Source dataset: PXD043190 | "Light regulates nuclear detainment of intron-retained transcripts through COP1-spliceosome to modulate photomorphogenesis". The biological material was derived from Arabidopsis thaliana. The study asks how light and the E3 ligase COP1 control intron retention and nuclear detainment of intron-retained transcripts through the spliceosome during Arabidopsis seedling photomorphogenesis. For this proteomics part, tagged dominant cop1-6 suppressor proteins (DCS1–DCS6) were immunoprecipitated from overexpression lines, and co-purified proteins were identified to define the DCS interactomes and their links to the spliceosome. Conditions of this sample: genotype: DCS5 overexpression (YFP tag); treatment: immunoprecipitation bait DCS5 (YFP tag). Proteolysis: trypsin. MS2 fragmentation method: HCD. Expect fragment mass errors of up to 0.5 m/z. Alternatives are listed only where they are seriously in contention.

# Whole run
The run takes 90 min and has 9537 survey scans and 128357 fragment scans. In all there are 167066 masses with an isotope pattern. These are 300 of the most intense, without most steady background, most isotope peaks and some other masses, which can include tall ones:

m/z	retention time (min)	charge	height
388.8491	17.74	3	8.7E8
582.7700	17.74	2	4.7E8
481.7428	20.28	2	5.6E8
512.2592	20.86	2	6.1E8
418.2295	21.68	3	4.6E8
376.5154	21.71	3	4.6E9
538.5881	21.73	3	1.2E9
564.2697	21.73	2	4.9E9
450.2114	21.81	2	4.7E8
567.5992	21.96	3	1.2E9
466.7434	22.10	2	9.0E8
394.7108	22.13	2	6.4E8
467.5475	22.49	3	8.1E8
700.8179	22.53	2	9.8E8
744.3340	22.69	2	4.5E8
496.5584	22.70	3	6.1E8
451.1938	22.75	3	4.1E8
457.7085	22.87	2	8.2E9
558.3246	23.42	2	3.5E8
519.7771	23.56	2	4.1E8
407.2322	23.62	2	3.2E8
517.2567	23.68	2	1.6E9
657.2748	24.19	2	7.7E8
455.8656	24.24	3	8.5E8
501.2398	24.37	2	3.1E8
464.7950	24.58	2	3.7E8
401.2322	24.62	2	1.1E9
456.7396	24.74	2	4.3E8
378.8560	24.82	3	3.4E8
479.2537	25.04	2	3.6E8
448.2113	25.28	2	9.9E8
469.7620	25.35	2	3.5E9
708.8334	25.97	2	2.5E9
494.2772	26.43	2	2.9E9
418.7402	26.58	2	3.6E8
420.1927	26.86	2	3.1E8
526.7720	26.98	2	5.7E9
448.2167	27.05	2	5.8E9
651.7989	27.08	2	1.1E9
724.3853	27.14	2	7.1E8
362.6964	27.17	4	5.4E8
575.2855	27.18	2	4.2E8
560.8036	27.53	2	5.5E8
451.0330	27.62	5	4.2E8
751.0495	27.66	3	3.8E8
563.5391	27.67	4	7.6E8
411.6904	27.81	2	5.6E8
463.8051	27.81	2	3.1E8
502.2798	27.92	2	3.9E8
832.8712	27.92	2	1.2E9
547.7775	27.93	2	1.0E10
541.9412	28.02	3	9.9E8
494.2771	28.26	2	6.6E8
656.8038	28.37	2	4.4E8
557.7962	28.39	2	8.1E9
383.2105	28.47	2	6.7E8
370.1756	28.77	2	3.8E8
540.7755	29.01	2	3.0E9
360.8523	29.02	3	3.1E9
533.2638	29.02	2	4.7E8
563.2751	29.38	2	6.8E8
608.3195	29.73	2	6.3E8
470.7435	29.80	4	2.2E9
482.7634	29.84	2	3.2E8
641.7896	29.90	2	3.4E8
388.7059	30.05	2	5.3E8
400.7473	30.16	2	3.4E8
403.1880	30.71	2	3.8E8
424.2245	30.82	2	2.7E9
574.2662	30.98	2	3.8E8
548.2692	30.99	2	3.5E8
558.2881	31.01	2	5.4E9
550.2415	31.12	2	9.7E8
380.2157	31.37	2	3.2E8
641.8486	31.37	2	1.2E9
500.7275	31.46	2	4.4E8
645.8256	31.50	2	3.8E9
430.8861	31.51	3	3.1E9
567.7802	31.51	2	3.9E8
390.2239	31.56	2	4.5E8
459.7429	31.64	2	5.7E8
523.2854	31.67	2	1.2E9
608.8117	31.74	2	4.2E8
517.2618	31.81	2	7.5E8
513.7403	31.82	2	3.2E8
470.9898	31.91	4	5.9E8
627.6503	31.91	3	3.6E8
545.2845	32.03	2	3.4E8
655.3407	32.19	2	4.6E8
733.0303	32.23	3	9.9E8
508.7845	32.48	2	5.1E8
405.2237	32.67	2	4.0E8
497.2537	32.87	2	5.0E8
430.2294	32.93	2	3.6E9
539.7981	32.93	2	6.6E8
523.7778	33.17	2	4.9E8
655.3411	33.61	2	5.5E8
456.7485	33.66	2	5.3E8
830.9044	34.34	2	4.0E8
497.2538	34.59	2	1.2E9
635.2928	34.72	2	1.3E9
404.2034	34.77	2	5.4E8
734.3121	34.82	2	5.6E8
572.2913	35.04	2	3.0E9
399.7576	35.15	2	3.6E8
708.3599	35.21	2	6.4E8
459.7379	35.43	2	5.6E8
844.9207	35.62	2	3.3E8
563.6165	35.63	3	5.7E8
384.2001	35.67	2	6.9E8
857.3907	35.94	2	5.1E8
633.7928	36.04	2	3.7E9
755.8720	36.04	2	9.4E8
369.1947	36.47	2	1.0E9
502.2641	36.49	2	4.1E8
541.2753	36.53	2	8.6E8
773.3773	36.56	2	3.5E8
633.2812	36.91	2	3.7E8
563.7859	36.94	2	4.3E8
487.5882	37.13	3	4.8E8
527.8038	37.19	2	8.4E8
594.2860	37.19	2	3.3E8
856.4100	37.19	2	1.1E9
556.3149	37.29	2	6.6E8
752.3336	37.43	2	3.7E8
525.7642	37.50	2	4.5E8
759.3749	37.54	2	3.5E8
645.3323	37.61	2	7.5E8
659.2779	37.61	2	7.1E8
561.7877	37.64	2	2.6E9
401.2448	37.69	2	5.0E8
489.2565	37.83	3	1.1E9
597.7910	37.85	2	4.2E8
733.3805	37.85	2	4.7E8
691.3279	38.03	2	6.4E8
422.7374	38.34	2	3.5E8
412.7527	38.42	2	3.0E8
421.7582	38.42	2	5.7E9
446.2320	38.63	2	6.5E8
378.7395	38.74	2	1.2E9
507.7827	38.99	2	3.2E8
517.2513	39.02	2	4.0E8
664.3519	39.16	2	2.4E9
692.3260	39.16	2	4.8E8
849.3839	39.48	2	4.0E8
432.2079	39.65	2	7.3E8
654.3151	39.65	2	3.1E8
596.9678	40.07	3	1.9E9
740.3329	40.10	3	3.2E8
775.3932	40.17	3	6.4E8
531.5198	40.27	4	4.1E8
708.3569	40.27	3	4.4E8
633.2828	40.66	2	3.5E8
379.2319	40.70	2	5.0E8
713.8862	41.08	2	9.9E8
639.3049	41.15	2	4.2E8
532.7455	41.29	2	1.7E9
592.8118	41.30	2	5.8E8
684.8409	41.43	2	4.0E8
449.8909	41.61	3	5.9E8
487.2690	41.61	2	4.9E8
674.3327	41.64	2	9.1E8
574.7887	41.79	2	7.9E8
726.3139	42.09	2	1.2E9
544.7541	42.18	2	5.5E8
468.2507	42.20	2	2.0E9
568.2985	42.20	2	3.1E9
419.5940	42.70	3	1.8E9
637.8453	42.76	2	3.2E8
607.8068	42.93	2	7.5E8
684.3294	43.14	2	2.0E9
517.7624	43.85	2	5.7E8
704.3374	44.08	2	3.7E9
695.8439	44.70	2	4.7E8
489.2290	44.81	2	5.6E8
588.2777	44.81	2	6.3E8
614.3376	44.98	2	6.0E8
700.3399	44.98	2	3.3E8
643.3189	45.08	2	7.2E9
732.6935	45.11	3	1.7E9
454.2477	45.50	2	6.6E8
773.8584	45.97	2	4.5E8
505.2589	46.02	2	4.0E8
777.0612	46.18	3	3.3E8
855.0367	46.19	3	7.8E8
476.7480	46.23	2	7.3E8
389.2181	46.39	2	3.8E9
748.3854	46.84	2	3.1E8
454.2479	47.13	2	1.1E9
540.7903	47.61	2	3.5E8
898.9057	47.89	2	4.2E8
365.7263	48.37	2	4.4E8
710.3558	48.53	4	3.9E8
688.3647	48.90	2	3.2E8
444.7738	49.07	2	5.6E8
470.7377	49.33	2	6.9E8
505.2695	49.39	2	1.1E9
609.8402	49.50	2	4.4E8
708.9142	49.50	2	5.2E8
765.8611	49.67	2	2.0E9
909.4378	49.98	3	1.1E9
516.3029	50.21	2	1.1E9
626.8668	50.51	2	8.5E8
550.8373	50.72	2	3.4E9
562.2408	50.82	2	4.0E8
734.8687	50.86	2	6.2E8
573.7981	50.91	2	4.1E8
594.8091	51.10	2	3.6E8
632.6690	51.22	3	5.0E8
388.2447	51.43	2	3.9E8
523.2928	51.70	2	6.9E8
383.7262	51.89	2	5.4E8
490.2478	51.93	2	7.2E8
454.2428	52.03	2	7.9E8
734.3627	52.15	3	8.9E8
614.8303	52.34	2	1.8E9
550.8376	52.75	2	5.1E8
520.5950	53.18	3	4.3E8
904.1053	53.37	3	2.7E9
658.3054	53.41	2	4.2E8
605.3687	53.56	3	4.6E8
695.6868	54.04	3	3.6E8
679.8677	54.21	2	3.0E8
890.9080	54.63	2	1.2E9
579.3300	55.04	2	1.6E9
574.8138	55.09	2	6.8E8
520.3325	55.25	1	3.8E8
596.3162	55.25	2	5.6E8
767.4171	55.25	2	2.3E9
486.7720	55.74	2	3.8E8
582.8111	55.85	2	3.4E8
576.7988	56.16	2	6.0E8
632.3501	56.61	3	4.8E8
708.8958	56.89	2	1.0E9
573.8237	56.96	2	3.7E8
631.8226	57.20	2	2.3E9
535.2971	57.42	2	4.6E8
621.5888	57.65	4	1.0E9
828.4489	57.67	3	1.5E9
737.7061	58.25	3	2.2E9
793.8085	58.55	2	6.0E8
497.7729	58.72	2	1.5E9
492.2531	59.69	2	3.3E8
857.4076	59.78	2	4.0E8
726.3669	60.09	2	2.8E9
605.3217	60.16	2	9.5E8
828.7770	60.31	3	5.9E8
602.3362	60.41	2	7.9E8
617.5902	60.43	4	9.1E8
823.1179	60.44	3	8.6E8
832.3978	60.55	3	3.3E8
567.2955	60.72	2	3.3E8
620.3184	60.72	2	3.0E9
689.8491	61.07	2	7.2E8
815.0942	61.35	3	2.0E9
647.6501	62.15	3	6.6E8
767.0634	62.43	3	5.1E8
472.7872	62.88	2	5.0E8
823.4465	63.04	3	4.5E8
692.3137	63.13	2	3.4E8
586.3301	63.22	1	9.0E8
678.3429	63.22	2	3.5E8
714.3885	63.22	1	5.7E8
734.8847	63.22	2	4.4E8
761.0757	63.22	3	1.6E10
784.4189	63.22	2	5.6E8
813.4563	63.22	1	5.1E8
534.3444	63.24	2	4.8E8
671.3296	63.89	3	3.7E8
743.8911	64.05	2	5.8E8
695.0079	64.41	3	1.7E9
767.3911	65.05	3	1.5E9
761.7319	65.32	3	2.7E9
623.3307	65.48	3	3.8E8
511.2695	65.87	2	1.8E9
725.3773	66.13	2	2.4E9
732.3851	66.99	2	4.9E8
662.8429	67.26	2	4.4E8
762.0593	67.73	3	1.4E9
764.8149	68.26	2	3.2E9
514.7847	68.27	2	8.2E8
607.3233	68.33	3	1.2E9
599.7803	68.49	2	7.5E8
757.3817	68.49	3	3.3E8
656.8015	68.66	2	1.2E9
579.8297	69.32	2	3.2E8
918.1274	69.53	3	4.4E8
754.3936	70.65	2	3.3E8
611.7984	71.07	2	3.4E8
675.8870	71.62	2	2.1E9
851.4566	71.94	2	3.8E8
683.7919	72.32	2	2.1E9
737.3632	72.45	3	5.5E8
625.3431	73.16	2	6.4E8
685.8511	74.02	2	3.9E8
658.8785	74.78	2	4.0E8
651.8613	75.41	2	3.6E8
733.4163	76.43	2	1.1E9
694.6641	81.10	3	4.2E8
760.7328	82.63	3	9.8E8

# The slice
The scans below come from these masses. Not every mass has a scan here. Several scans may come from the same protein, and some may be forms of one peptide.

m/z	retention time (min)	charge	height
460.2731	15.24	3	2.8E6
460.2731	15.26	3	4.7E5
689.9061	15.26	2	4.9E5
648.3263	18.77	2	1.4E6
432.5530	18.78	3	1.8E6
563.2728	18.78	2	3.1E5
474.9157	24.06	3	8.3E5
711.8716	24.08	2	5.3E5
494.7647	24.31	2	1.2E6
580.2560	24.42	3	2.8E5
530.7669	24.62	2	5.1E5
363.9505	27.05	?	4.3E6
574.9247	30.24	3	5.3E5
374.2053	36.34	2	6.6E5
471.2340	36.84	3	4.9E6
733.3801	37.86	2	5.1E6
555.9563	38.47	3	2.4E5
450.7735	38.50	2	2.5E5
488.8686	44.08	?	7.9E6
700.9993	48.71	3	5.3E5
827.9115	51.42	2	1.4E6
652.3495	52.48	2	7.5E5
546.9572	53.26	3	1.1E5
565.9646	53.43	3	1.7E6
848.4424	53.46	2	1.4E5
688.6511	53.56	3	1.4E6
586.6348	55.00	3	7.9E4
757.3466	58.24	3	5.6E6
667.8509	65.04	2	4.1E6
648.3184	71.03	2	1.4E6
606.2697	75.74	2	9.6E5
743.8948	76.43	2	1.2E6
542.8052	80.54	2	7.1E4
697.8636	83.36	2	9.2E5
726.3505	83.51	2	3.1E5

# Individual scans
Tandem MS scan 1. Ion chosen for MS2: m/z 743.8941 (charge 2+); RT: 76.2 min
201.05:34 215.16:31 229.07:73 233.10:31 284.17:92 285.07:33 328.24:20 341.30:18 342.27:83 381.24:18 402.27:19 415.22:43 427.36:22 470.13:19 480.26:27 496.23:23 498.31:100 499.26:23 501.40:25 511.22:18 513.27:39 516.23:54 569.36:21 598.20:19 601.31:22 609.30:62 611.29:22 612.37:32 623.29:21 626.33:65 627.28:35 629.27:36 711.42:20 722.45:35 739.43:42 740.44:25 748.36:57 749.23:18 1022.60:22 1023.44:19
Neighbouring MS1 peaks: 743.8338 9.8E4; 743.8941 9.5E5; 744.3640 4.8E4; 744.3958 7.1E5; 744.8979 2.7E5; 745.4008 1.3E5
Proposed peptide: VELINGLPADMTIT, 99%
Source protein: Threonine--tRNA ligase, mitochondrial 1 (THRRS, O04630)
What each peak is: a2 201.05 | b2 229.07 | y2 233.10 | b3 342.27 | a4 427.36 | b5 569.36 | b6-17 609.30 | b6 626.33 | b6 isotope 627.28 | a7 711.42 | b7 739.43 | b7 isotope 740.44 | y7 748.36 | y7 isotope 749.23 | b10 1022.60

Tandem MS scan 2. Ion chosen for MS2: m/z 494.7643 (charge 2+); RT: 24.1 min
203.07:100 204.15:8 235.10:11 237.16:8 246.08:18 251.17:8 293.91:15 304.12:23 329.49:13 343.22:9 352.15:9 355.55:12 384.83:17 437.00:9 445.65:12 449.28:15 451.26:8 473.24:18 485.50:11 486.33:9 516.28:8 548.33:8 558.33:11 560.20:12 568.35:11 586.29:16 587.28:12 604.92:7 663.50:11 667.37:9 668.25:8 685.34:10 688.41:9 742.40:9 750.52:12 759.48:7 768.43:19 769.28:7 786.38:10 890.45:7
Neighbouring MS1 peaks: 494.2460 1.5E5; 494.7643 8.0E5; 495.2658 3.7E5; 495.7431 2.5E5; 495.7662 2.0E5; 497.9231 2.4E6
Proposed peptide: HPTHLVTPS, 98%
Source protein: Enhancer of mRNA-decapping protein 4 (VCS, Q9LTT8)
What each peak is: y2 203.07 | b2 235.10 | b4^2+ 237.16 | y3 304.12 | b6^2+ 343.22 | b4 473.24 | y5 516.28 | a5 558.33 | b5-18 568.35 | b5 586.29 | b6-18 667.37 | b6 685.34 | b7-18 768.43 | b7-18 isotope 769.28 | b7 786.38

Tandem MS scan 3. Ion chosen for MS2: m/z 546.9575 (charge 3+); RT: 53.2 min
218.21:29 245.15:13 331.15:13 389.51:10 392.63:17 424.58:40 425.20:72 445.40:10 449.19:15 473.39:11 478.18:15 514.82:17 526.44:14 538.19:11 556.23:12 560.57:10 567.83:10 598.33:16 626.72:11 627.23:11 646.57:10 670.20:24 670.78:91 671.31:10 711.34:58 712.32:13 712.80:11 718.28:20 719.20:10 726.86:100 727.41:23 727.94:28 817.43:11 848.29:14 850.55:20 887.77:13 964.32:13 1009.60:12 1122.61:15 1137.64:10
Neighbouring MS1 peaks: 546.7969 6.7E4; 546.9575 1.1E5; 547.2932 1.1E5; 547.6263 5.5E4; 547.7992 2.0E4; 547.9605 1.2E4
Proposed peptide: SVLSDSSLDKEFIAK, 99%
Source protein: Puromycin-sensitive aminopeptidase (MPA1, Q8H0S9)
What each peak is: y2 218.21 | y3 331.15 | y8-18^2+ 473.39 | y4 478.18 | y11^2+ 627.23 | y12^2+ 670.78 | b13^2+ 711.34 | y13^2+ 726.86 | y7 850.55 | y10 1137.64

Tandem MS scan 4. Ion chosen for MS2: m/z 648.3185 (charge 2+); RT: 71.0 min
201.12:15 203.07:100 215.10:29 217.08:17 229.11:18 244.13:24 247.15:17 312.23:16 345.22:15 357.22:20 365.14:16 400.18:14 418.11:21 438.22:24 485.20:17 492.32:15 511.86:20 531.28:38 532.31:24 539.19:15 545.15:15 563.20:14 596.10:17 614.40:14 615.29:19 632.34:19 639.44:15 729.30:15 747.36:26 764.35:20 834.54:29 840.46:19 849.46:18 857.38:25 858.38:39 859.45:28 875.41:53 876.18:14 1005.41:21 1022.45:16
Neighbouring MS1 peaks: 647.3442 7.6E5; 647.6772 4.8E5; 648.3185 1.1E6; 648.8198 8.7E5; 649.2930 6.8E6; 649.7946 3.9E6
Proposed peptide: MATNLTDQFAAL, 99%
Source protein: Puromycin-sensitive aminopeptidase (MPA1, Q8H0S9)
What each peak is: b2 or y2 203.07 | b4-18 400.18 | b4 418.11 | b5 531.28 | b6-18 614.40 | b6-17 615.29 | b6 632.34 | precursor-18^2+ 639.44 | b7-18 729.30 | b7 747.36 | b8-18 857.38 | b8-17 858.38 | b8 875.41 | b9-17 1005.41 | b9 1022.45

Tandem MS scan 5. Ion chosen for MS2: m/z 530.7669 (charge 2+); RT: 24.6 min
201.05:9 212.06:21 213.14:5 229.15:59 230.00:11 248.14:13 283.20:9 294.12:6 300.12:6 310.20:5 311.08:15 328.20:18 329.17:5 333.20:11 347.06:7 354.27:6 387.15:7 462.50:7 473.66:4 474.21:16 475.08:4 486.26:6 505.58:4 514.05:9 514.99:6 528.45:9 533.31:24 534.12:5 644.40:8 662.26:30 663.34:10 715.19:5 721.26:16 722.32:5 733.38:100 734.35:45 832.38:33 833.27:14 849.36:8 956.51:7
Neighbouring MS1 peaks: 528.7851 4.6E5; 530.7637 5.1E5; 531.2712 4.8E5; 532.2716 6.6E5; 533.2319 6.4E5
Proposed peptide: NNVAEADVTK, 99%
Source protein: Protein REDUCED CHLOROPLAST COVERAGE 3 (REC3, F4HZK4)
What each peak is: a2 201.05 | b2-17 212.06 | b2 229.15 | y2 248.14 | a3 300.12 | b3-18 310.20 | b3-17 311.08 | b3 328.20 | y3 347.06 | y4 462.50 | y9^2+ 474.21 | b5 528.45 | y5 533.31 | y5 isotope 534.12 | y6-18 644.40 | y6 662.26 | y6 isotope 663.34 | y7 733.38 | y7 isotope 734.35 | y8 832.38 | y8 isotope 833.27

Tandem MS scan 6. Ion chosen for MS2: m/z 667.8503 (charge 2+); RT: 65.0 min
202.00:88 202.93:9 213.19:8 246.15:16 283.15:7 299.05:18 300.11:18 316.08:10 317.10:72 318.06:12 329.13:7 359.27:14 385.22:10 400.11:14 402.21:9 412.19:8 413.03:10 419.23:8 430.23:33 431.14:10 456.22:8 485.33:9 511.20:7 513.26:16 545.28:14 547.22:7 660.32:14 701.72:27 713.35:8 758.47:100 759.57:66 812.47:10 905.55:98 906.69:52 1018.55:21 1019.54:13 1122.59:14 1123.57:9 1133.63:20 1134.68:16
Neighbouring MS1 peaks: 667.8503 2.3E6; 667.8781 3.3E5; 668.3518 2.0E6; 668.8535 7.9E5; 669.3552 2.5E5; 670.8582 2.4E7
Proposed peptide: NSDLFGGVDAIVK, 99%
Source protein: Coatomer subunit alpha-2 (At2g21390, Q9SJT9) (or a close relative)
What each peak is: b2 202.00 | y2 246.15 | b3-18 299.05 | b3-17 300.11 | b3 317.10 | y3 359.27 | a4 402.21 | b4-18 412.19 | b4-17 413.03 | b4 or y4 430.23 | y5 545.28 | y8 758.47 | y9 905.55 | y9 isotope 906.69 | y10 1018.55 | y10 isotope 1019.54 | y11 1133.63 | y11 isotope 1134.68

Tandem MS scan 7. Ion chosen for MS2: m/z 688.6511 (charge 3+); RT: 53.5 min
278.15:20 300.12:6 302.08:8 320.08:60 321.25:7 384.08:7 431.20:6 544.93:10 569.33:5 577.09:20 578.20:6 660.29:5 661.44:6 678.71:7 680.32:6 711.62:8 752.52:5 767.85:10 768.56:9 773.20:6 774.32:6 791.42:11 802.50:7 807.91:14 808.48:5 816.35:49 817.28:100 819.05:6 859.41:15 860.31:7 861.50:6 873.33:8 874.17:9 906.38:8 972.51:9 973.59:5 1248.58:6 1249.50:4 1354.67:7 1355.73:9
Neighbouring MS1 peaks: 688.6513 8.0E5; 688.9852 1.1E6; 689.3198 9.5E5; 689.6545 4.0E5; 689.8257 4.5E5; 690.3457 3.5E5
Proposed peptide: DGM(+15.99)LPNGDFELGPKPSDMK, 90%
Source protein: Protein DUF642 L-GALACTONO-1,4-LACTONE-RESPONSIVE GENE 2 (DGR2, Q94F20) (or a close relative)
What each peak is: y2 278.15 | b3-18 302.08 | b3 320.08 | y15^3+ 544.93 | b13^2+ 680.32 | y14^2+ 767.85 | y7 802.50 | b8 or y15^2+ 816.35 | y8 859.41 | y8 isotope 860.31 | y16^2+ 873.33 | y9 972.51 | y9 isotope 973.59 | y11 1248.58 | y11 isotope 1249.50

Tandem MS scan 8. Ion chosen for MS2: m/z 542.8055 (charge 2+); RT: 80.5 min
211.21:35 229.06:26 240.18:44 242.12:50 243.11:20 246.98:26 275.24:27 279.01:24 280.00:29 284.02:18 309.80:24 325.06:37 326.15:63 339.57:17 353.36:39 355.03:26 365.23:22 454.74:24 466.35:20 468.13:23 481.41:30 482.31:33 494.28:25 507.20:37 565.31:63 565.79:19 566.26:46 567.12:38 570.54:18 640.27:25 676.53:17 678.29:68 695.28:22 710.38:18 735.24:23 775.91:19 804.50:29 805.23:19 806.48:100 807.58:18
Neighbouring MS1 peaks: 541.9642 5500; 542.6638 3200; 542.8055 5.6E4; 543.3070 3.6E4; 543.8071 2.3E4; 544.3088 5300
Proposed peptide: LQPIDPAAIF, 95%
Source protein: AP-4 complex subunit mu (AP4M, Q9SB50)
What each peak is: b2 242.12 | y2 279.01 | b7 735.24 | b8 806.48 | b8 isotope 807.58

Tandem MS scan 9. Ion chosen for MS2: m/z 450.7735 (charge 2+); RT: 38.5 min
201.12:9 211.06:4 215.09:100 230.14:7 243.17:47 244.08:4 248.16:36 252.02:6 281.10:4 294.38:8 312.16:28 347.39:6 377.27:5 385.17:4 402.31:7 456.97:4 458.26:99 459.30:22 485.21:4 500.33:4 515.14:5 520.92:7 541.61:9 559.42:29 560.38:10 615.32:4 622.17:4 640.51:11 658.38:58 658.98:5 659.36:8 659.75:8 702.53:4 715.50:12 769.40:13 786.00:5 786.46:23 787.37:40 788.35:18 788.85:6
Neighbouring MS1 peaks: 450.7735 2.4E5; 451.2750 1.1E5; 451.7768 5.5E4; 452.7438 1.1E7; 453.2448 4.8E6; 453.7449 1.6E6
Proposed peptide: LEVTPITK, 99%
Source protein: Enhancer of mRNA-decapping protein 4 (VCS, Q9LTT8) (or a close relative)
What each peak is: a2 215.09 | y2-18 230.14 | b2 243.17 | y2 248.16 | y4 458.26 | y4 isotope 459.30 | y5 559.42 | y5 isotope 560.38 | y6 658.38 | y7-18 769.40 | y7 787.37 | y7 isotope 788.35

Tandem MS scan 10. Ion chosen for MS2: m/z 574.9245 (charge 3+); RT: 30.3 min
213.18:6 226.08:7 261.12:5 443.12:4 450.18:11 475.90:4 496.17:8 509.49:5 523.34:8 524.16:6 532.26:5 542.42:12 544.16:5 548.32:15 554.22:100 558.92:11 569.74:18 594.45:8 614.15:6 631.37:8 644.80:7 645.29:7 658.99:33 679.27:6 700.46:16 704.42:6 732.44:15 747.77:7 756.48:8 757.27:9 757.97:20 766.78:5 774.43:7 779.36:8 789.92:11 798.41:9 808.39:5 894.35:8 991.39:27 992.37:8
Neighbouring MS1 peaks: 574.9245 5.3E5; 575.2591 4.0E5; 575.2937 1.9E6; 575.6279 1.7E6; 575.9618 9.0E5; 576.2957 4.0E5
Proposed peptide: SKDSNVTPDDDVSGMR, 90%
Source protein: Enhancer of mRNA-decapping protein 4 (VCS, Q9LTT8)
What each peak is: y4 450.18 | y9^2+ 496.17 | b6 631.37 | b14-18^2+ 700.46 | a7 704.42 | b7 732.44 | y7 779.36 | y8 894.35 | y9 991.39 | y9 isotope 992.37

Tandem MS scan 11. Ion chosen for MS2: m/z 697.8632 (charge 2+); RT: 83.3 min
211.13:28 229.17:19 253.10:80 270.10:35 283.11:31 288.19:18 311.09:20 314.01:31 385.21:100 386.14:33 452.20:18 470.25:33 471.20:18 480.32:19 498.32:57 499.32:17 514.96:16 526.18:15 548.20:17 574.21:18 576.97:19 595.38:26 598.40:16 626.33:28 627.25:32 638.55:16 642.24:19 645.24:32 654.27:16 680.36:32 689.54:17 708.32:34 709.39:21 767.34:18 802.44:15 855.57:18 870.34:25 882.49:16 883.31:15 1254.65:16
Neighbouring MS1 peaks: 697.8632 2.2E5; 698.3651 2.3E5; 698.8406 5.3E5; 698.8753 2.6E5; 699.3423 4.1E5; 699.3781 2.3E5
Proposed peptide: SSLPIPTDAIFYA, 95%
Source protein: Coatomer subunit alpha-2 (At2g21390, Q9SJT9)
What each peak is: y2 253.10 | b3-18 270.10 | b3 288.19 | b4 385.21 | b4 isotope 386.14 | b5-18 480.32 | b5 498.32 | b5 isotope 499.32 | b6 595.38 | b9 882.49

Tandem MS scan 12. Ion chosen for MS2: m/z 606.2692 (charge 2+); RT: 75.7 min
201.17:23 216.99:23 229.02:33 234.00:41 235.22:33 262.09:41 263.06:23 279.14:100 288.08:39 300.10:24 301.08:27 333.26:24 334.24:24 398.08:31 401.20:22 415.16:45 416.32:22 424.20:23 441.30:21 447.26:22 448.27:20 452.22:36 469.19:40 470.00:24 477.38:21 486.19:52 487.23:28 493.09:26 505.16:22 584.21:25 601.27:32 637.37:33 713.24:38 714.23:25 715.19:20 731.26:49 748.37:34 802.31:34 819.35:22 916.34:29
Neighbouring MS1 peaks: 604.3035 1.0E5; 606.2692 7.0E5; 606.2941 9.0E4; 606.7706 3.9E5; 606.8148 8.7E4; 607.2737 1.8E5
Proposed peptide: DANNADFANFL, 99%
Source protein: Puromycin-sensitive aminopeptidase (MPA1, Q8H0S9)
What each peak is: y2 279.14 | b3 301.08 | b4-17 398.08 | b4 415.16 | y4-17 447.26 | b5-17 469.19 | b5 486.19 | b6-17 584.21 | b6 601.27 | b7-17 731.26 | b7 748.37 | b8-17 802.31 | b8 819.35 | b9-17 916.34

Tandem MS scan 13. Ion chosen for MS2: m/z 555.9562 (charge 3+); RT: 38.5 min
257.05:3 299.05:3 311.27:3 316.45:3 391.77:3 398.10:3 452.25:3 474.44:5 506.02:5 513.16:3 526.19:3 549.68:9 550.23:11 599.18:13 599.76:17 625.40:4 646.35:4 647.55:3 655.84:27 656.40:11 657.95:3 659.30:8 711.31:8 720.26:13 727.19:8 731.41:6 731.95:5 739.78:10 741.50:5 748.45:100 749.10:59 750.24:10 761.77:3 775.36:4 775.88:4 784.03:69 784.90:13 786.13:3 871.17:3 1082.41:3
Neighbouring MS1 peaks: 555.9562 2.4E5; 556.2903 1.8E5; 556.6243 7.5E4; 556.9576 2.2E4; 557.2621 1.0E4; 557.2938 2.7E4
Proposed peptide: VAGQLVSRDDTFTTR, 99%
Source protein: Puromycin-sensitive aminopeptidase (MPA1, Q8H0S9)
What each peak is: b5-17 452.25 | y9^2+ 549.68 | y10^2+ 599.76 | y5 625.40 | y11^2+ 655.84 | y12-17^2+ or y12-18^2+ 711.31 | y12^2+ 720.26 | y13-18^2+ or y13-17^2+ 739.78 | y13^2+ 748.45 | y14^2+ 784.03

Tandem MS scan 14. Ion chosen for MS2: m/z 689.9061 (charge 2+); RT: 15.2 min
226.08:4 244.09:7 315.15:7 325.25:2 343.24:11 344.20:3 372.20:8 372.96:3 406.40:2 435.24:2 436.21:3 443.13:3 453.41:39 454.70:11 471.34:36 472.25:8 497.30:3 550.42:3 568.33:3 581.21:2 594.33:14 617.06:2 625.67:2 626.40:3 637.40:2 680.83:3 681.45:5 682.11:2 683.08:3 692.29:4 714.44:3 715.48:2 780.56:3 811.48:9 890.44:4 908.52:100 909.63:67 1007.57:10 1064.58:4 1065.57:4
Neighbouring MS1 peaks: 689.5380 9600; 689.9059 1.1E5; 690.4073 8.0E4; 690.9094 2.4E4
Proposed peptide: KDKVPPPSSKPAK, 99%
Source protein: Small ribosomal subunit protein eS25w (RPS25E, Q9T029) (or a close relative)
What each peak is: b2-18 226.08 | b2 244.09 | y3 315.15 | b3 372.20 | y8^2+ 406.40 | b4-18 453.41 | y9^2+ 454.70 | b4 471.34 | b4 isotope 472.25 | b5-18 550.42 | b5 568.33 | a6 637.40 | y7 714.44 | y8 811.48 | y9-18 890.44 | y9 908.52 | y9 isotope 909.63 | y10 1007.57 | b10 1064.58

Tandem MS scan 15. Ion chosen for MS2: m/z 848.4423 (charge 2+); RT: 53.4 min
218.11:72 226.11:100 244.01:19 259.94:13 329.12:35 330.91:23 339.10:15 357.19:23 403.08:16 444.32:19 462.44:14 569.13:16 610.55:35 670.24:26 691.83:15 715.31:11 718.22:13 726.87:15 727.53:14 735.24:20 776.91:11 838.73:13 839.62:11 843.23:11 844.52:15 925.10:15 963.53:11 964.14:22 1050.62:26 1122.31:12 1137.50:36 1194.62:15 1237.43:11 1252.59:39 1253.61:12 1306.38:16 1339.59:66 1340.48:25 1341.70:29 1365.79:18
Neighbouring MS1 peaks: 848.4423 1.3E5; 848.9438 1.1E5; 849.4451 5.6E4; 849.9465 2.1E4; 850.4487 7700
Against scan 3, the neutral mass is about 57.02 Da heavier. Shared peaks include scan 3's y2, y10 and y13^2+.
Proposed peptide: GSVLSDSSLDKEFIAK, 99%
Source protein: Puromycin-sensitive aminopeptidase (MPA1, Q8H0S9)
What each peak is: y2 218.11 | b3-18 226.11 | b3 244.01 | a4 329.12 | b4-18 339.10 | b4 357.19 | b5 444.32 | y10^2+ 569.13 | y12^2+ 670.24 | b8-18 715.31 | y13^2+ 726.87 | y6 735.24 | y8 963.53 | y9 1050.62 | y10 1137.50 | y11 1252.59 | y11 isotope 1253.61 | y12 1339.59 | y12 isotope 1340.48 | b13 1365.79

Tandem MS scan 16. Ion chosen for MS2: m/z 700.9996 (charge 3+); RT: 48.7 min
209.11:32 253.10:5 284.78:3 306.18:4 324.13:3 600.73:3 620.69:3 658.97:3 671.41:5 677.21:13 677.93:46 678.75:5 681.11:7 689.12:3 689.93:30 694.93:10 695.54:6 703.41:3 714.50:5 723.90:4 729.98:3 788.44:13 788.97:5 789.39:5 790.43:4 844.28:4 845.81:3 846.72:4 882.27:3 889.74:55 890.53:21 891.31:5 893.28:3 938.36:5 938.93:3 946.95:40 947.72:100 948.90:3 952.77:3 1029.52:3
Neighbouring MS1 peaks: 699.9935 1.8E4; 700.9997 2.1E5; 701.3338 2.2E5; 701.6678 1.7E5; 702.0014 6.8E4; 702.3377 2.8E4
Proposed peptide: AHDSDEFNRWEAGQVLAR, 90%
Source protein: Puromycin-sensitive aminopeptidase (MPA1, Q8H0S9)
What each peak is: b2 209.11 | b3-18 306.18 | b3 324.13 | y17^3+ 677.21 | y7 714.50 | y12^2+ 723.90 | b12^2+ 729.98 | y13^2+ 788.44 | y15^2+ 889.74 | y16^2+ 946.95 | y9 1029.52

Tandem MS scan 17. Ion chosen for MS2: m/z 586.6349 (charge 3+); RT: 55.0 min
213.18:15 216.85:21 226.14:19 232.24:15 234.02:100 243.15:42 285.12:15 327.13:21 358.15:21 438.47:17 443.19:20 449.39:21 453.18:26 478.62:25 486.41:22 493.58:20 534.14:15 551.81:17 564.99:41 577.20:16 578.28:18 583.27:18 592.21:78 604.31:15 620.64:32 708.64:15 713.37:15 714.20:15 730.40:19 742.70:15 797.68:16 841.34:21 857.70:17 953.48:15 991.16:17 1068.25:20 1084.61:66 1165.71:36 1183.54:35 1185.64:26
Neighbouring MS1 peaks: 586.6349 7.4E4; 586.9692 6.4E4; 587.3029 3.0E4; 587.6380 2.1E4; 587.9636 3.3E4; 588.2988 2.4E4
Proposed peptide: no reliable match

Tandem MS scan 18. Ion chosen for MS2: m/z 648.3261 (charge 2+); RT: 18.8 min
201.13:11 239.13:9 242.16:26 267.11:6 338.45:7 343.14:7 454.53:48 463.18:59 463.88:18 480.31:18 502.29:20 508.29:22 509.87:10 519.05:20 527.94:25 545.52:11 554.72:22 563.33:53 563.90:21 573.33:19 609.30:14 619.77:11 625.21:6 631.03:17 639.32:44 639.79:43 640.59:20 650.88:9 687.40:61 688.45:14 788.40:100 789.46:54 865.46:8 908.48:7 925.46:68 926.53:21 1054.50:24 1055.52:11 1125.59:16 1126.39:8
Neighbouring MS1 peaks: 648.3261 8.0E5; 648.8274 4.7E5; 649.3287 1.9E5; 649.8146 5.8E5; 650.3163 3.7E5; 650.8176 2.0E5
Proposed peptide: GIAEHTNAAQQR, 99%
Source protein: Enhancer of mRNA-decapping protein 4 (VCS, Q9LTT8)
What each peak is: b3 242.16 | a4 343.14 | y8^2+ 463.18 | a5 480.31 | y4 502.29 | b5 508.29 | y9^2+ 527.94 | y10^2+ 563.33 | y5 573.33 | b6 609.30 | y11^2+ 619.77 | precursor-18^2+ 639.32 | y6 687.40 | y6 isotope 688.45 | y7 788.40 | y7 isotope 789.46 | b9 865.46 | y8-17 908.48 | y8 925.46 | y8 isotope 926.53 | y9 1054.50 | y9 isotope 1055.52 | y10 1125.59 | y10 isotope 1126.39

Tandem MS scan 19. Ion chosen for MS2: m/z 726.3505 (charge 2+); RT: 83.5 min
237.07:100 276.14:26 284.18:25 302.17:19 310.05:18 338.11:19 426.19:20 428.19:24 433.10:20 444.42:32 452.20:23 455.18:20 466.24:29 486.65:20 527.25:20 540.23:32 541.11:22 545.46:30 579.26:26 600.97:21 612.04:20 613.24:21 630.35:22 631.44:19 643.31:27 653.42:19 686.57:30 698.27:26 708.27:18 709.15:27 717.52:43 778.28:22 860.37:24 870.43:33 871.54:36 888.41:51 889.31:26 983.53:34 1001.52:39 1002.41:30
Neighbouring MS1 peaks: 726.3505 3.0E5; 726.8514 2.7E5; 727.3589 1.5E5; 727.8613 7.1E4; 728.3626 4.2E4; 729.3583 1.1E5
Proposed peptide: LGSGETLDDILTSM, 90%
Source protein: Glycerol-3-phosphate dehydrogenase [NAD(+)] 2, chloroplastic (GLY1, Q949Q0)
What each peak is: y2 237.07 | y3 338.11 | b5-18 426.19 | b5 444.42 | b6-18 527.25 | b6 545.46 | a7 630.35 | precursor-18^2+ 717.52 | b9-18 870.43 | b9 888.41 | b9 isotope 889.31 | b10-18 983.53 | b10 1001.52 | b10 isotope 1002.41

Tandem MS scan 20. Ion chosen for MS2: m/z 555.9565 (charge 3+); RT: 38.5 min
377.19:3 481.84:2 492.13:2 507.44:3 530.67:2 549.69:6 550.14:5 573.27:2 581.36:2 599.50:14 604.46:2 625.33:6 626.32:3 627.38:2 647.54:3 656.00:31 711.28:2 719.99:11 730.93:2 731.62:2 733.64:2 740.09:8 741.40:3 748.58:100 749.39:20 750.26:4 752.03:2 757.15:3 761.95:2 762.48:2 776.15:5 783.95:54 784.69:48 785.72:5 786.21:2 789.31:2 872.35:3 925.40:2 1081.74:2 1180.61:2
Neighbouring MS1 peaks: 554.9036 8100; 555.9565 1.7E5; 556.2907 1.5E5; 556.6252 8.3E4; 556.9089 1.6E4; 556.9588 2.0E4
The same precursor as scan 13 and at about the same time. Shared peaks include scan 13's y5, y9^2+, y10^2+, y11^2+, y12^2+, y13^2+ and y14^2+.
Proposed peptide: VAGQLVSRDDTFTTR, 99%
Source protein: Puromycin-sensitive aminopeptidase (MPA1, Q8H0S9)
What each peak is: y3 377.19 | y9^2+ 549.69 | y10^2+ 599.50 | y5 625.33 | y5 isotope 626.32 | y11^2+ 656.00 | y12^2+ 719.99 | y6 or y13-17^2+ 740.09 | y13^2+ 748.58 | y14^2+ 783.95

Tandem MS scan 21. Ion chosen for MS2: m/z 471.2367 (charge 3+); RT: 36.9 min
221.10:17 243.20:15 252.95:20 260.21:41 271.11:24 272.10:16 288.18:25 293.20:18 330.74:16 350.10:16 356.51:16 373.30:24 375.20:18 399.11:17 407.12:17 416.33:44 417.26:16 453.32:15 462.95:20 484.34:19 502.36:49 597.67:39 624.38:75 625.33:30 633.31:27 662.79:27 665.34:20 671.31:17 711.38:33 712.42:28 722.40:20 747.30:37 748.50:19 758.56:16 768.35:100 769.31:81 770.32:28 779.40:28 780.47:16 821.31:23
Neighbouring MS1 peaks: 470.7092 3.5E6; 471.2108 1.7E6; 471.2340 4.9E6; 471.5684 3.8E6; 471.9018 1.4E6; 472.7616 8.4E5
Proposed peptide: SMREEGGYEIIK, 90%
What each peak is: y2-17 243.20 | y2 260.21 | y3 373.30 | b3 375.20 | y4-18 484.34 | y4 502.36 | y10^2+ 597.67 | b11-18^2+ 624.38 | b5 or b11^2+ 633.31 | y11^2+ 662.79 | y5 665.34 | y6 722.40 | b7 747.30 | b7 isotope 748.50 | y7 779.40 | y7 isotope 780.47

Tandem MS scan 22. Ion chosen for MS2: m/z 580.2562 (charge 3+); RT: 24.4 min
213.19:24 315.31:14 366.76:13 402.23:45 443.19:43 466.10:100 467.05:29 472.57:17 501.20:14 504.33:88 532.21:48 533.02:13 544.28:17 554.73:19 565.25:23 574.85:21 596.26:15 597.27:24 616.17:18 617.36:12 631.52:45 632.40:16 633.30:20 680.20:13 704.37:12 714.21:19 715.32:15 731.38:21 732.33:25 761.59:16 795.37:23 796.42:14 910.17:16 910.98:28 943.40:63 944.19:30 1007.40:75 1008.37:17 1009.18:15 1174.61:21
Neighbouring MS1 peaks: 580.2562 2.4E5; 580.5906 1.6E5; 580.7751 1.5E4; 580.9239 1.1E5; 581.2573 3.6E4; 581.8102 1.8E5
Compared with scan 10, this peptide measures about 16.00 Da heavier. Recurring here: that scan's b6 and b7. Moved by the same mass, divided by the ion's charge: scan 10's y4 to 466.10, y7 to 795.37, y8 to 910.17, y9 to 1007.40, y9^2+ to 504.33.
Proposed peptide: SKDSNVTPDDDVSGM(+15.99)R, 99%
Source protein: Enhancer of mRNA-decapping protein 4 (VCS, Q9LTT8)
What each peak is: b7^2+ 366.76 | y4 466.10 | y4 isotope 467.05 | b9^2+ 472.57 | y9^2+ 504.33 | b5 532.21 | b5 isotope 533.02 | y10^2+ 554.73 | y5 565.25 | b6 631.52 | b6 isotope 632.40 | y6 680.20 | b7-18 714.21 | b7 732.33 | y7 795.37 | y7 isotope 796.42 | y8 910.17 | y9 1007.40 | y9 isotope 1008.37 | b11 1174.61

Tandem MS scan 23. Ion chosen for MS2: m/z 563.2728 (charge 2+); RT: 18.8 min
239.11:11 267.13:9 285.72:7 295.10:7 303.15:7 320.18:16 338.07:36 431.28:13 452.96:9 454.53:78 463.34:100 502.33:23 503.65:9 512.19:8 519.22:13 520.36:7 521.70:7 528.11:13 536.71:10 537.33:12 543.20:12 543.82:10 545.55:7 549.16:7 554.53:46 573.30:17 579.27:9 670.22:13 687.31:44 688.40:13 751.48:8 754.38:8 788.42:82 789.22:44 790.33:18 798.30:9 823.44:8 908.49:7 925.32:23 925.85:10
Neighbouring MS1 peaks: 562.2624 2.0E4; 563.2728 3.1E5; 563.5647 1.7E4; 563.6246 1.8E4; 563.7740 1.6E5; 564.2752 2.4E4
Against scan 18, this peptide measures about 170.11 Da lighter. The two peak together, so the shorter may have broken off the longer in the ion source. Shared peaks include scan 18's y4, y5, y6, y7, y8, y8^2+ and y9^2+. Moved by the same mass: that scan's b5 to 338.07 (b3 here).
Proposed peptide: AEHTNAAQQR, 99%
Source protein: Enhancer of mRNA-decapping protein 4 (VCS, Q9LTT8)
What each peak is: y2 303.15 | b3-18 320.18 | b3 338.07 | y3 431.28 | y8^2+ 463.34 | y4 502.33 | y9^2+ 528.11 | precursor-18^2+ 554.53 | y5 573.30 | y6 687.31 | y6 isotope 688.40 | y7 788.42 | b8 823.44 | y8-17 908.49 | y8 925.32

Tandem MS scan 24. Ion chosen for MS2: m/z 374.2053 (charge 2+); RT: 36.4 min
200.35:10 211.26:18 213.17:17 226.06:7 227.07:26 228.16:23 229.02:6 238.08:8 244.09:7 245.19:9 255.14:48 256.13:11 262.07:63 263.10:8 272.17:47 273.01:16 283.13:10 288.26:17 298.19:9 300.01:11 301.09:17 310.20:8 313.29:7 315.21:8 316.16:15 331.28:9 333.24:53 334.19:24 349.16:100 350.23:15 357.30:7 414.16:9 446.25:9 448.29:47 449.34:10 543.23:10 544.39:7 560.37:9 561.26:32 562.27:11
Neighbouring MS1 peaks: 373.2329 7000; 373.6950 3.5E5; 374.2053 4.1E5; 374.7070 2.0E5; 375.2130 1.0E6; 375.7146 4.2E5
Proposed peptide: no peptide assigned

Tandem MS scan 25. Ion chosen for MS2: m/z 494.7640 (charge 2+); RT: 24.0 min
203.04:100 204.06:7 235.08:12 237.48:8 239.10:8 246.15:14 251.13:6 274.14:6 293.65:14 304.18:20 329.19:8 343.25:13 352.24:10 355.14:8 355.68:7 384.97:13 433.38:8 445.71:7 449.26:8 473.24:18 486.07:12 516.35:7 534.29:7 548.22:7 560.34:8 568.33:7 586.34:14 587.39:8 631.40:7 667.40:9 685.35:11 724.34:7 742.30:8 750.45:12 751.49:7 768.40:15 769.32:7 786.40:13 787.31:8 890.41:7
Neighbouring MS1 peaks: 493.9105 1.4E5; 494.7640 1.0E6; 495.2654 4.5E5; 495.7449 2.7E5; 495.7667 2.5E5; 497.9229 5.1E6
Same precursor as scan 2 and at about the same time. Recurring here: that scan's b4, b5, b6, b6^2+, b7, y2, y3 and y5.
Proposed peptide: HPTHLVTPS, 98%
Source protein: Enhancer of mRNA-decapping protein 4 (VCS, Q9LTT8)
What each peak is: y2 203.04 | b2 235.08 | b5^2+ 293.65 | y3 304.18 | b6^2+ 343.25 | b4 473.24 | precursor-18^2+ 486.07 | y5 516.35 | b5-18 568.33 | b5 586.34 | b6-18 667.40 | b6 685.35 | b7-18 768.40 | b7-18 isotope 769.32 | b7 786.40 | b7 isotope 787.31

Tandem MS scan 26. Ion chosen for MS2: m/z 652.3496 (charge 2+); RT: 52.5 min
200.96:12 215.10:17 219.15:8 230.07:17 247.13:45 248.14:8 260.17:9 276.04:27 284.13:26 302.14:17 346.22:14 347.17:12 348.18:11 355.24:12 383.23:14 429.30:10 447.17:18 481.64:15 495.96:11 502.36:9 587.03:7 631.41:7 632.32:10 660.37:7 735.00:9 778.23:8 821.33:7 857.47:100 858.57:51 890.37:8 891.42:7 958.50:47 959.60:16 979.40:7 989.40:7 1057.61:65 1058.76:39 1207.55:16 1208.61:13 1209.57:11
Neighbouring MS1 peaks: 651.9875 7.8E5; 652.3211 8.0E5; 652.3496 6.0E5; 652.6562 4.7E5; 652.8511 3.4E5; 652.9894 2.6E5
Proposed peptide: VM(+15.99)VTPEEIITR, 99%
Source protein: Myosin-5 (XI-1, Q39160)
What each peak is: a2 219.15 | b2-17 230.07 | b2 247.13 | y2 276.04 | b3 346.22 | b4-18 or y7^2+ 429.30 | b4 447.17 | y4 502.36 | y5 631.41 | y7 857.47 | y7 isotope 858.57 | y8 958.50 | y8 isotope 959.60 | y9 1057.61 | y9 isotope 1058.76

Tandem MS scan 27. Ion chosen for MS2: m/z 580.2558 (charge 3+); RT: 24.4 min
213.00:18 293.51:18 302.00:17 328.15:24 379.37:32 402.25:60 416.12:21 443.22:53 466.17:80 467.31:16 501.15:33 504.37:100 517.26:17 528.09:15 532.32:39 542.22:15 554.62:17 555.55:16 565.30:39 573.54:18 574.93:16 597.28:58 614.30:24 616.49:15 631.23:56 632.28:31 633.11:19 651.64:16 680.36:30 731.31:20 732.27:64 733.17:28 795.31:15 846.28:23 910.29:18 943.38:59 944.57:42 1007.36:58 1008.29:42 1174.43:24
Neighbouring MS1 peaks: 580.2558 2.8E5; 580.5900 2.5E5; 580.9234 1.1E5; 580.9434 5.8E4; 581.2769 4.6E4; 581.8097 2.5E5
The same precursor as scan 22 and at about the same time. The peaks in common include that scan's y4, y5, y6, y7, y8, y9, y9^2+ and y10^2+.
Proposed peptide: SKDSNVTPDDDVSGM(+15.99)R, 99%
Source protein: Enhancer of mRNA-decapping protein 4 (VCS, Q9LTT8)
What each peak is: y3 379.37 | y4 466.17 | y4 isotope 467.31 | y9^2+ 504.37 | b5 532.32 | y10^2+ 554.62 | y5 565.30 | b6-17 614.30 | b6 631.23 | b6 isotope 632.28 | y6 680.36 | b7 732.27 | b7 isotope 733.17 | y7 795.31 | y8 910.29 | y9 1007.36 | y9 isotope 1008.29 | b11 1174.43

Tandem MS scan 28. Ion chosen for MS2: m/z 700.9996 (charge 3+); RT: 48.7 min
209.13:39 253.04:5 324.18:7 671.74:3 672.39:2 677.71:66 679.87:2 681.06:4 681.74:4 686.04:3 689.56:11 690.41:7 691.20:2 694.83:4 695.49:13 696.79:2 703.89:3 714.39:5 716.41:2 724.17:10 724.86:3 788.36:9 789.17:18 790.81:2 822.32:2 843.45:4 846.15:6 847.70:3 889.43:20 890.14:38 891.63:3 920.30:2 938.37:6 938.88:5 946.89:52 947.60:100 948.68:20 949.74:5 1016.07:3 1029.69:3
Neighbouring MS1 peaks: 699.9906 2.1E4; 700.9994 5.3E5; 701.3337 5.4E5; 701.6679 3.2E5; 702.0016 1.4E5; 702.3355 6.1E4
Same precursor as scan 16 and at about the same time. The peaks in common include scan 16's b2, b3, y7, y9, y12^2+, y13^2+, y15^2+ and y16^2+.
Proposed peptide: AHDSDEFNRWEAGQVLAR, 99%
Source protein: Puromycin-sensitive aminopeptidase (MPA1, Q8H0S9)
What each peak is: b2 209.13 | b3 324.18 | y17^3+ 677.71 | y7 714.39 | y12^2+ 724.17 | y13^2+ 788.36 | b14^2+ 822.32 | y8 843.45 | y14^2+ 846.15 | y15^2+ 889.43 | y16^2+ 946.89 | y9 1029.69

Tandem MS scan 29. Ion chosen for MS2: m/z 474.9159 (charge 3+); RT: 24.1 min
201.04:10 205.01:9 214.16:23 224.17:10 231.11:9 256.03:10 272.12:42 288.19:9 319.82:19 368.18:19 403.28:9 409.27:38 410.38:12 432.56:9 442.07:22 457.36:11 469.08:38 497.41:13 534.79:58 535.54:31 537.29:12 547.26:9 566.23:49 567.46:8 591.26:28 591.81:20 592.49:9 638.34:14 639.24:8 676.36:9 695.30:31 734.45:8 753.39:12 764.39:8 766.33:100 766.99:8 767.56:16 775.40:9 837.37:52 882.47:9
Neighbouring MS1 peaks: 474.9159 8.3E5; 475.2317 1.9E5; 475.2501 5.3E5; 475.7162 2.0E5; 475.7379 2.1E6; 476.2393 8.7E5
Proposed peptide: QILGEEDTKHPR, 99%
Source protein: Enhancer of mRNA-decapping protein 4 (VCS, Q9LTT8) (or a close relative)
What each peak is: a2 214.16 | b2-18 224.17 | y2 272.12 | y5^2+ 319.82 | y6-18^2+ 368.18 | y3 409.27 | y3 isotope 410.38 | y7^2+ 442.07 | precursor-18^3+ 469.08 | y8-18^2+ 497.41 | y9^2+ 534.79 | y4 537.29 | y10^2+ 591.26 | y5 638.34 | y6 753.39 | y7 882.47

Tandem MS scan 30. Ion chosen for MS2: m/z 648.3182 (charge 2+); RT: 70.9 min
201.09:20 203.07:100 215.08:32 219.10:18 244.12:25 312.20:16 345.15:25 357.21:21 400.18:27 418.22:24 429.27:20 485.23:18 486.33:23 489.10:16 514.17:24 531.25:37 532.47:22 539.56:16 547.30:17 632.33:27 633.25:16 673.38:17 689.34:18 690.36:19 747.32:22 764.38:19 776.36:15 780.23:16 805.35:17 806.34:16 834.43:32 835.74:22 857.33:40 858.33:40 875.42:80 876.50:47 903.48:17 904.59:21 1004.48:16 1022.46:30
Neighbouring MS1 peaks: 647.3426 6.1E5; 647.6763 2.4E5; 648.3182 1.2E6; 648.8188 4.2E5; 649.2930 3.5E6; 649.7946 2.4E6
The same precursor as scan 4 and at about the same time. Recurring here: that scan's b4, b5, b6, b7, b8 and b9.
Proposed peptide: MATNLTDQFAAL, 99%
Source protein: Puromycin-sensitive aminopeptidase (MPA1, Q8H0S9)
What each peak is: b2 or y2 203.07 | b4-18 400.18 | b4 418.22 | b5-17 514.17 | b5 531.25 | b6 632.33 | b7 747.32 | b8-18 857.33 | b8-17 858.33 | b8 875.42 | b8 isotope 876.50 | b9-18 1004.48 | b9 1022.46

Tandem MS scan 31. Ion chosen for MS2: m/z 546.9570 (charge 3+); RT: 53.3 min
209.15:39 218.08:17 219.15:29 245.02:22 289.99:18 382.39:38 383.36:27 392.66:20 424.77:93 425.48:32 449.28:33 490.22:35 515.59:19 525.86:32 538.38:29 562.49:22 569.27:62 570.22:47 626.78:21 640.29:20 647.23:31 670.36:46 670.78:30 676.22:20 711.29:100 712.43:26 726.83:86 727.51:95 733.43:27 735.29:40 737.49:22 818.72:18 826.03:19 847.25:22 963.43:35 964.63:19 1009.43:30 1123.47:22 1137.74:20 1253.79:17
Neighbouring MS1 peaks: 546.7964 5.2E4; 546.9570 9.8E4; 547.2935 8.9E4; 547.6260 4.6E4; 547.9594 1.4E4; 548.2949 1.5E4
The same precursor as scan 3 and at about the same time. The peaks in common include scan 3's b13^2+, y2, y10, y11^2+, y12^2+ and y13^2+.
Proposed peptide: SVLSDSSLDKEFIAK, 99%
Source protein: Puromycin-sensitive aminopeptidase (MPA1, Q8H0S9)
What each peak is: y2 218.08 | y7^2+ 425.48 | y9^2+ 525.86 | y10^2+ 569.27 | y11^2+ 626.78 | y12^2+ 670.36 | b7 676.22 | b13^2+ 711.29 | y13^2+ 726.83 | y6 735.29 | y8 963.43 | y8 isotope 964.63 | y10 1137.74

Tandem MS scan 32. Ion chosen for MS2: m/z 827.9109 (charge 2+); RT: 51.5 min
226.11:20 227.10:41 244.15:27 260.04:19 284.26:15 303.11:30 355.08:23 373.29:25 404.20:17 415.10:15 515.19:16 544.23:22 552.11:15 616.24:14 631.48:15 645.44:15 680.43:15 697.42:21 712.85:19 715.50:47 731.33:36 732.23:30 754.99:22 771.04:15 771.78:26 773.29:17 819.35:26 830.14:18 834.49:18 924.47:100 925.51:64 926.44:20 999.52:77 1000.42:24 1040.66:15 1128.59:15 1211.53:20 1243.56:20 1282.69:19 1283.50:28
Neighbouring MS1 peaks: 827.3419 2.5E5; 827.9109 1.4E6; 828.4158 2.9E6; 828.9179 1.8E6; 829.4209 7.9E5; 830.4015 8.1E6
Proposed peptide: DKEAGDDPPVEEILK, 99%
Source protein: Thioredoxin-like protein AAED1, chloroplastic (At2g37240, Q9ZUU2)
What each peak is: b2-18 226.11 | b2-17 227.10 | b2 244.15 | y2 260.04 | b3-18 355.08 | y3 or b3 373.29 | b6 616.24 | y5 631.48 | b7 731.33 | b14^2+ 754.99 | y8 924.47 | y11 1211.53 | y12 or b12 1282.69

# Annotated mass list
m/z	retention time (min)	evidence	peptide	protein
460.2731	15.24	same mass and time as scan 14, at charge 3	KDKVPPPSSKPAK	RPS25E (or a close relative)
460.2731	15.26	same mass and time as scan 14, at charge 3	KDKVPPPSSKPAK	RPS25E (or a close relative)
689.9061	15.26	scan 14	KDKVPPPSSKPAK	RPS25E (or a close relative)
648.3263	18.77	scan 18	GIAEHTNAAQQR	VCS
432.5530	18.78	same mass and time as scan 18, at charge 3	GIAEHTNAAQQR	VCS
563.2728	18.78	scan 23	AEHTNAAQQR	VCS
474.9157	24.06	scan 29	QILGEEDTKHPR	VCS (or a close relative)
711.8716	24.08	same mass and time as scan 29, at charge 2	QILGEEDTKHPR	VCS (or a close relative)
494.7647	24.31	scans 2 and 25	HPTHLVTPS	VCS
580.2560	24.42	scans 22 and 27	SKDSNVTPDDDVSGM(+15.99)R	VCS
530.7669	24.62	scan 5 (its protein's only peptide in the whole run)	NNVAEADVTK	REC3 (rests on one peptide)
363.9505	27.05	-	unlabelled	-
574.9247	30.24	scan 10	SKDSNVTPDDDVSGMR	VCS
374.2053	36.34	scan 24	unlabelled	-
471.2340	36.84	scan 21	SMREEGGYEIIK	-
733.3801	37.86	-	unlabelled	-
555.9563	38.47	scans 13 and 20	VAGQLVSRDDTFTTR	MPA1
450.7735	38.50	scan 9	LEVTPITK	VCS (or a close relative)
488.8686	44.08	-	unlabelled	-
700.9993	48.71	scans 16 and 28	AHDSDEFNRWEAGQVLAR	MPA1
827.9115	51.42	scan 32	DKEAGDDPPVEEILK	At2g37240
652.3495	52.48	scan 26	VM(+15.99)VTPEEIITR	XI-1
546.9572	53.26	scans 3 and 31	SVLSDSSLDKEFIAK	MPA1
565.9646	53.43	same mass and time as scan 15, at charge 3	GSVLSDSSLDKEFIAK	MPA1
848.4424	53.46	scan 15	GSVLSDSSLDKEFIAK	MPA1
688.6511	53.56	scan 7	DGM(+15.99)LPNGDFELGPKPSDMK	DGR2 (or a close relative)
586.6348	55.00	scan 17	unlabelled	-
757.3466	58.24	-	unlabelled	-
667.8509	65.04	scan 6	NSDLFGGVDAIVK	At2g21390 (or a close relative)
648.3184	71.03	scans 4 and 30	MATNLTDQFAAL	MPA1
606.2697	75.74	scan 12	DANNADFANFL	MPA1
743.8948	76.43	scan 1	VELINGLPADMTIT	THRRS
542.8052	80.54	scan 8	LQPIDPAAIF	AP4M
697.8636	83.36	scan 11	SSLPIPTDAIFYA	At2g21390
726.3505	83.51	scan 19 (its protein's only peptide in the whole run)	LGSGETLDDILTSM	GLY1 (rests on one peptide)

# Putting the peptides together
- Scans 2, 9, 10, 18, 22, 23, 25, 27 and 29: 6 peptides of Enhancer of mRNA-decapping protein 4 (VCS, Q9LTT8). These scans cover residues 184-191, 288-299, 720-735, 743-751 and 1124-1135 of its 1344 residues. 2 of the peptides could also come from a close relative.
- Scans 3, 4, 12, 13, 15, 16, 20, 28, 30 and 31: 6 peptides of Puromycin-sensitive aminopeptidase (MPA1, Q8H0S9). These scans cover residues 194-208, 431-441, 568-585, 612-627 and 719-730 of its 883 residues.
- Scans 6 and 11: 2 peptides of Coatomer subunit alpha-2 (At2g21390, Q9SJT9). These scans cover residues 185-197 and 449-461 of its 1218 residues. 1 of the peptides could also come from a close relative.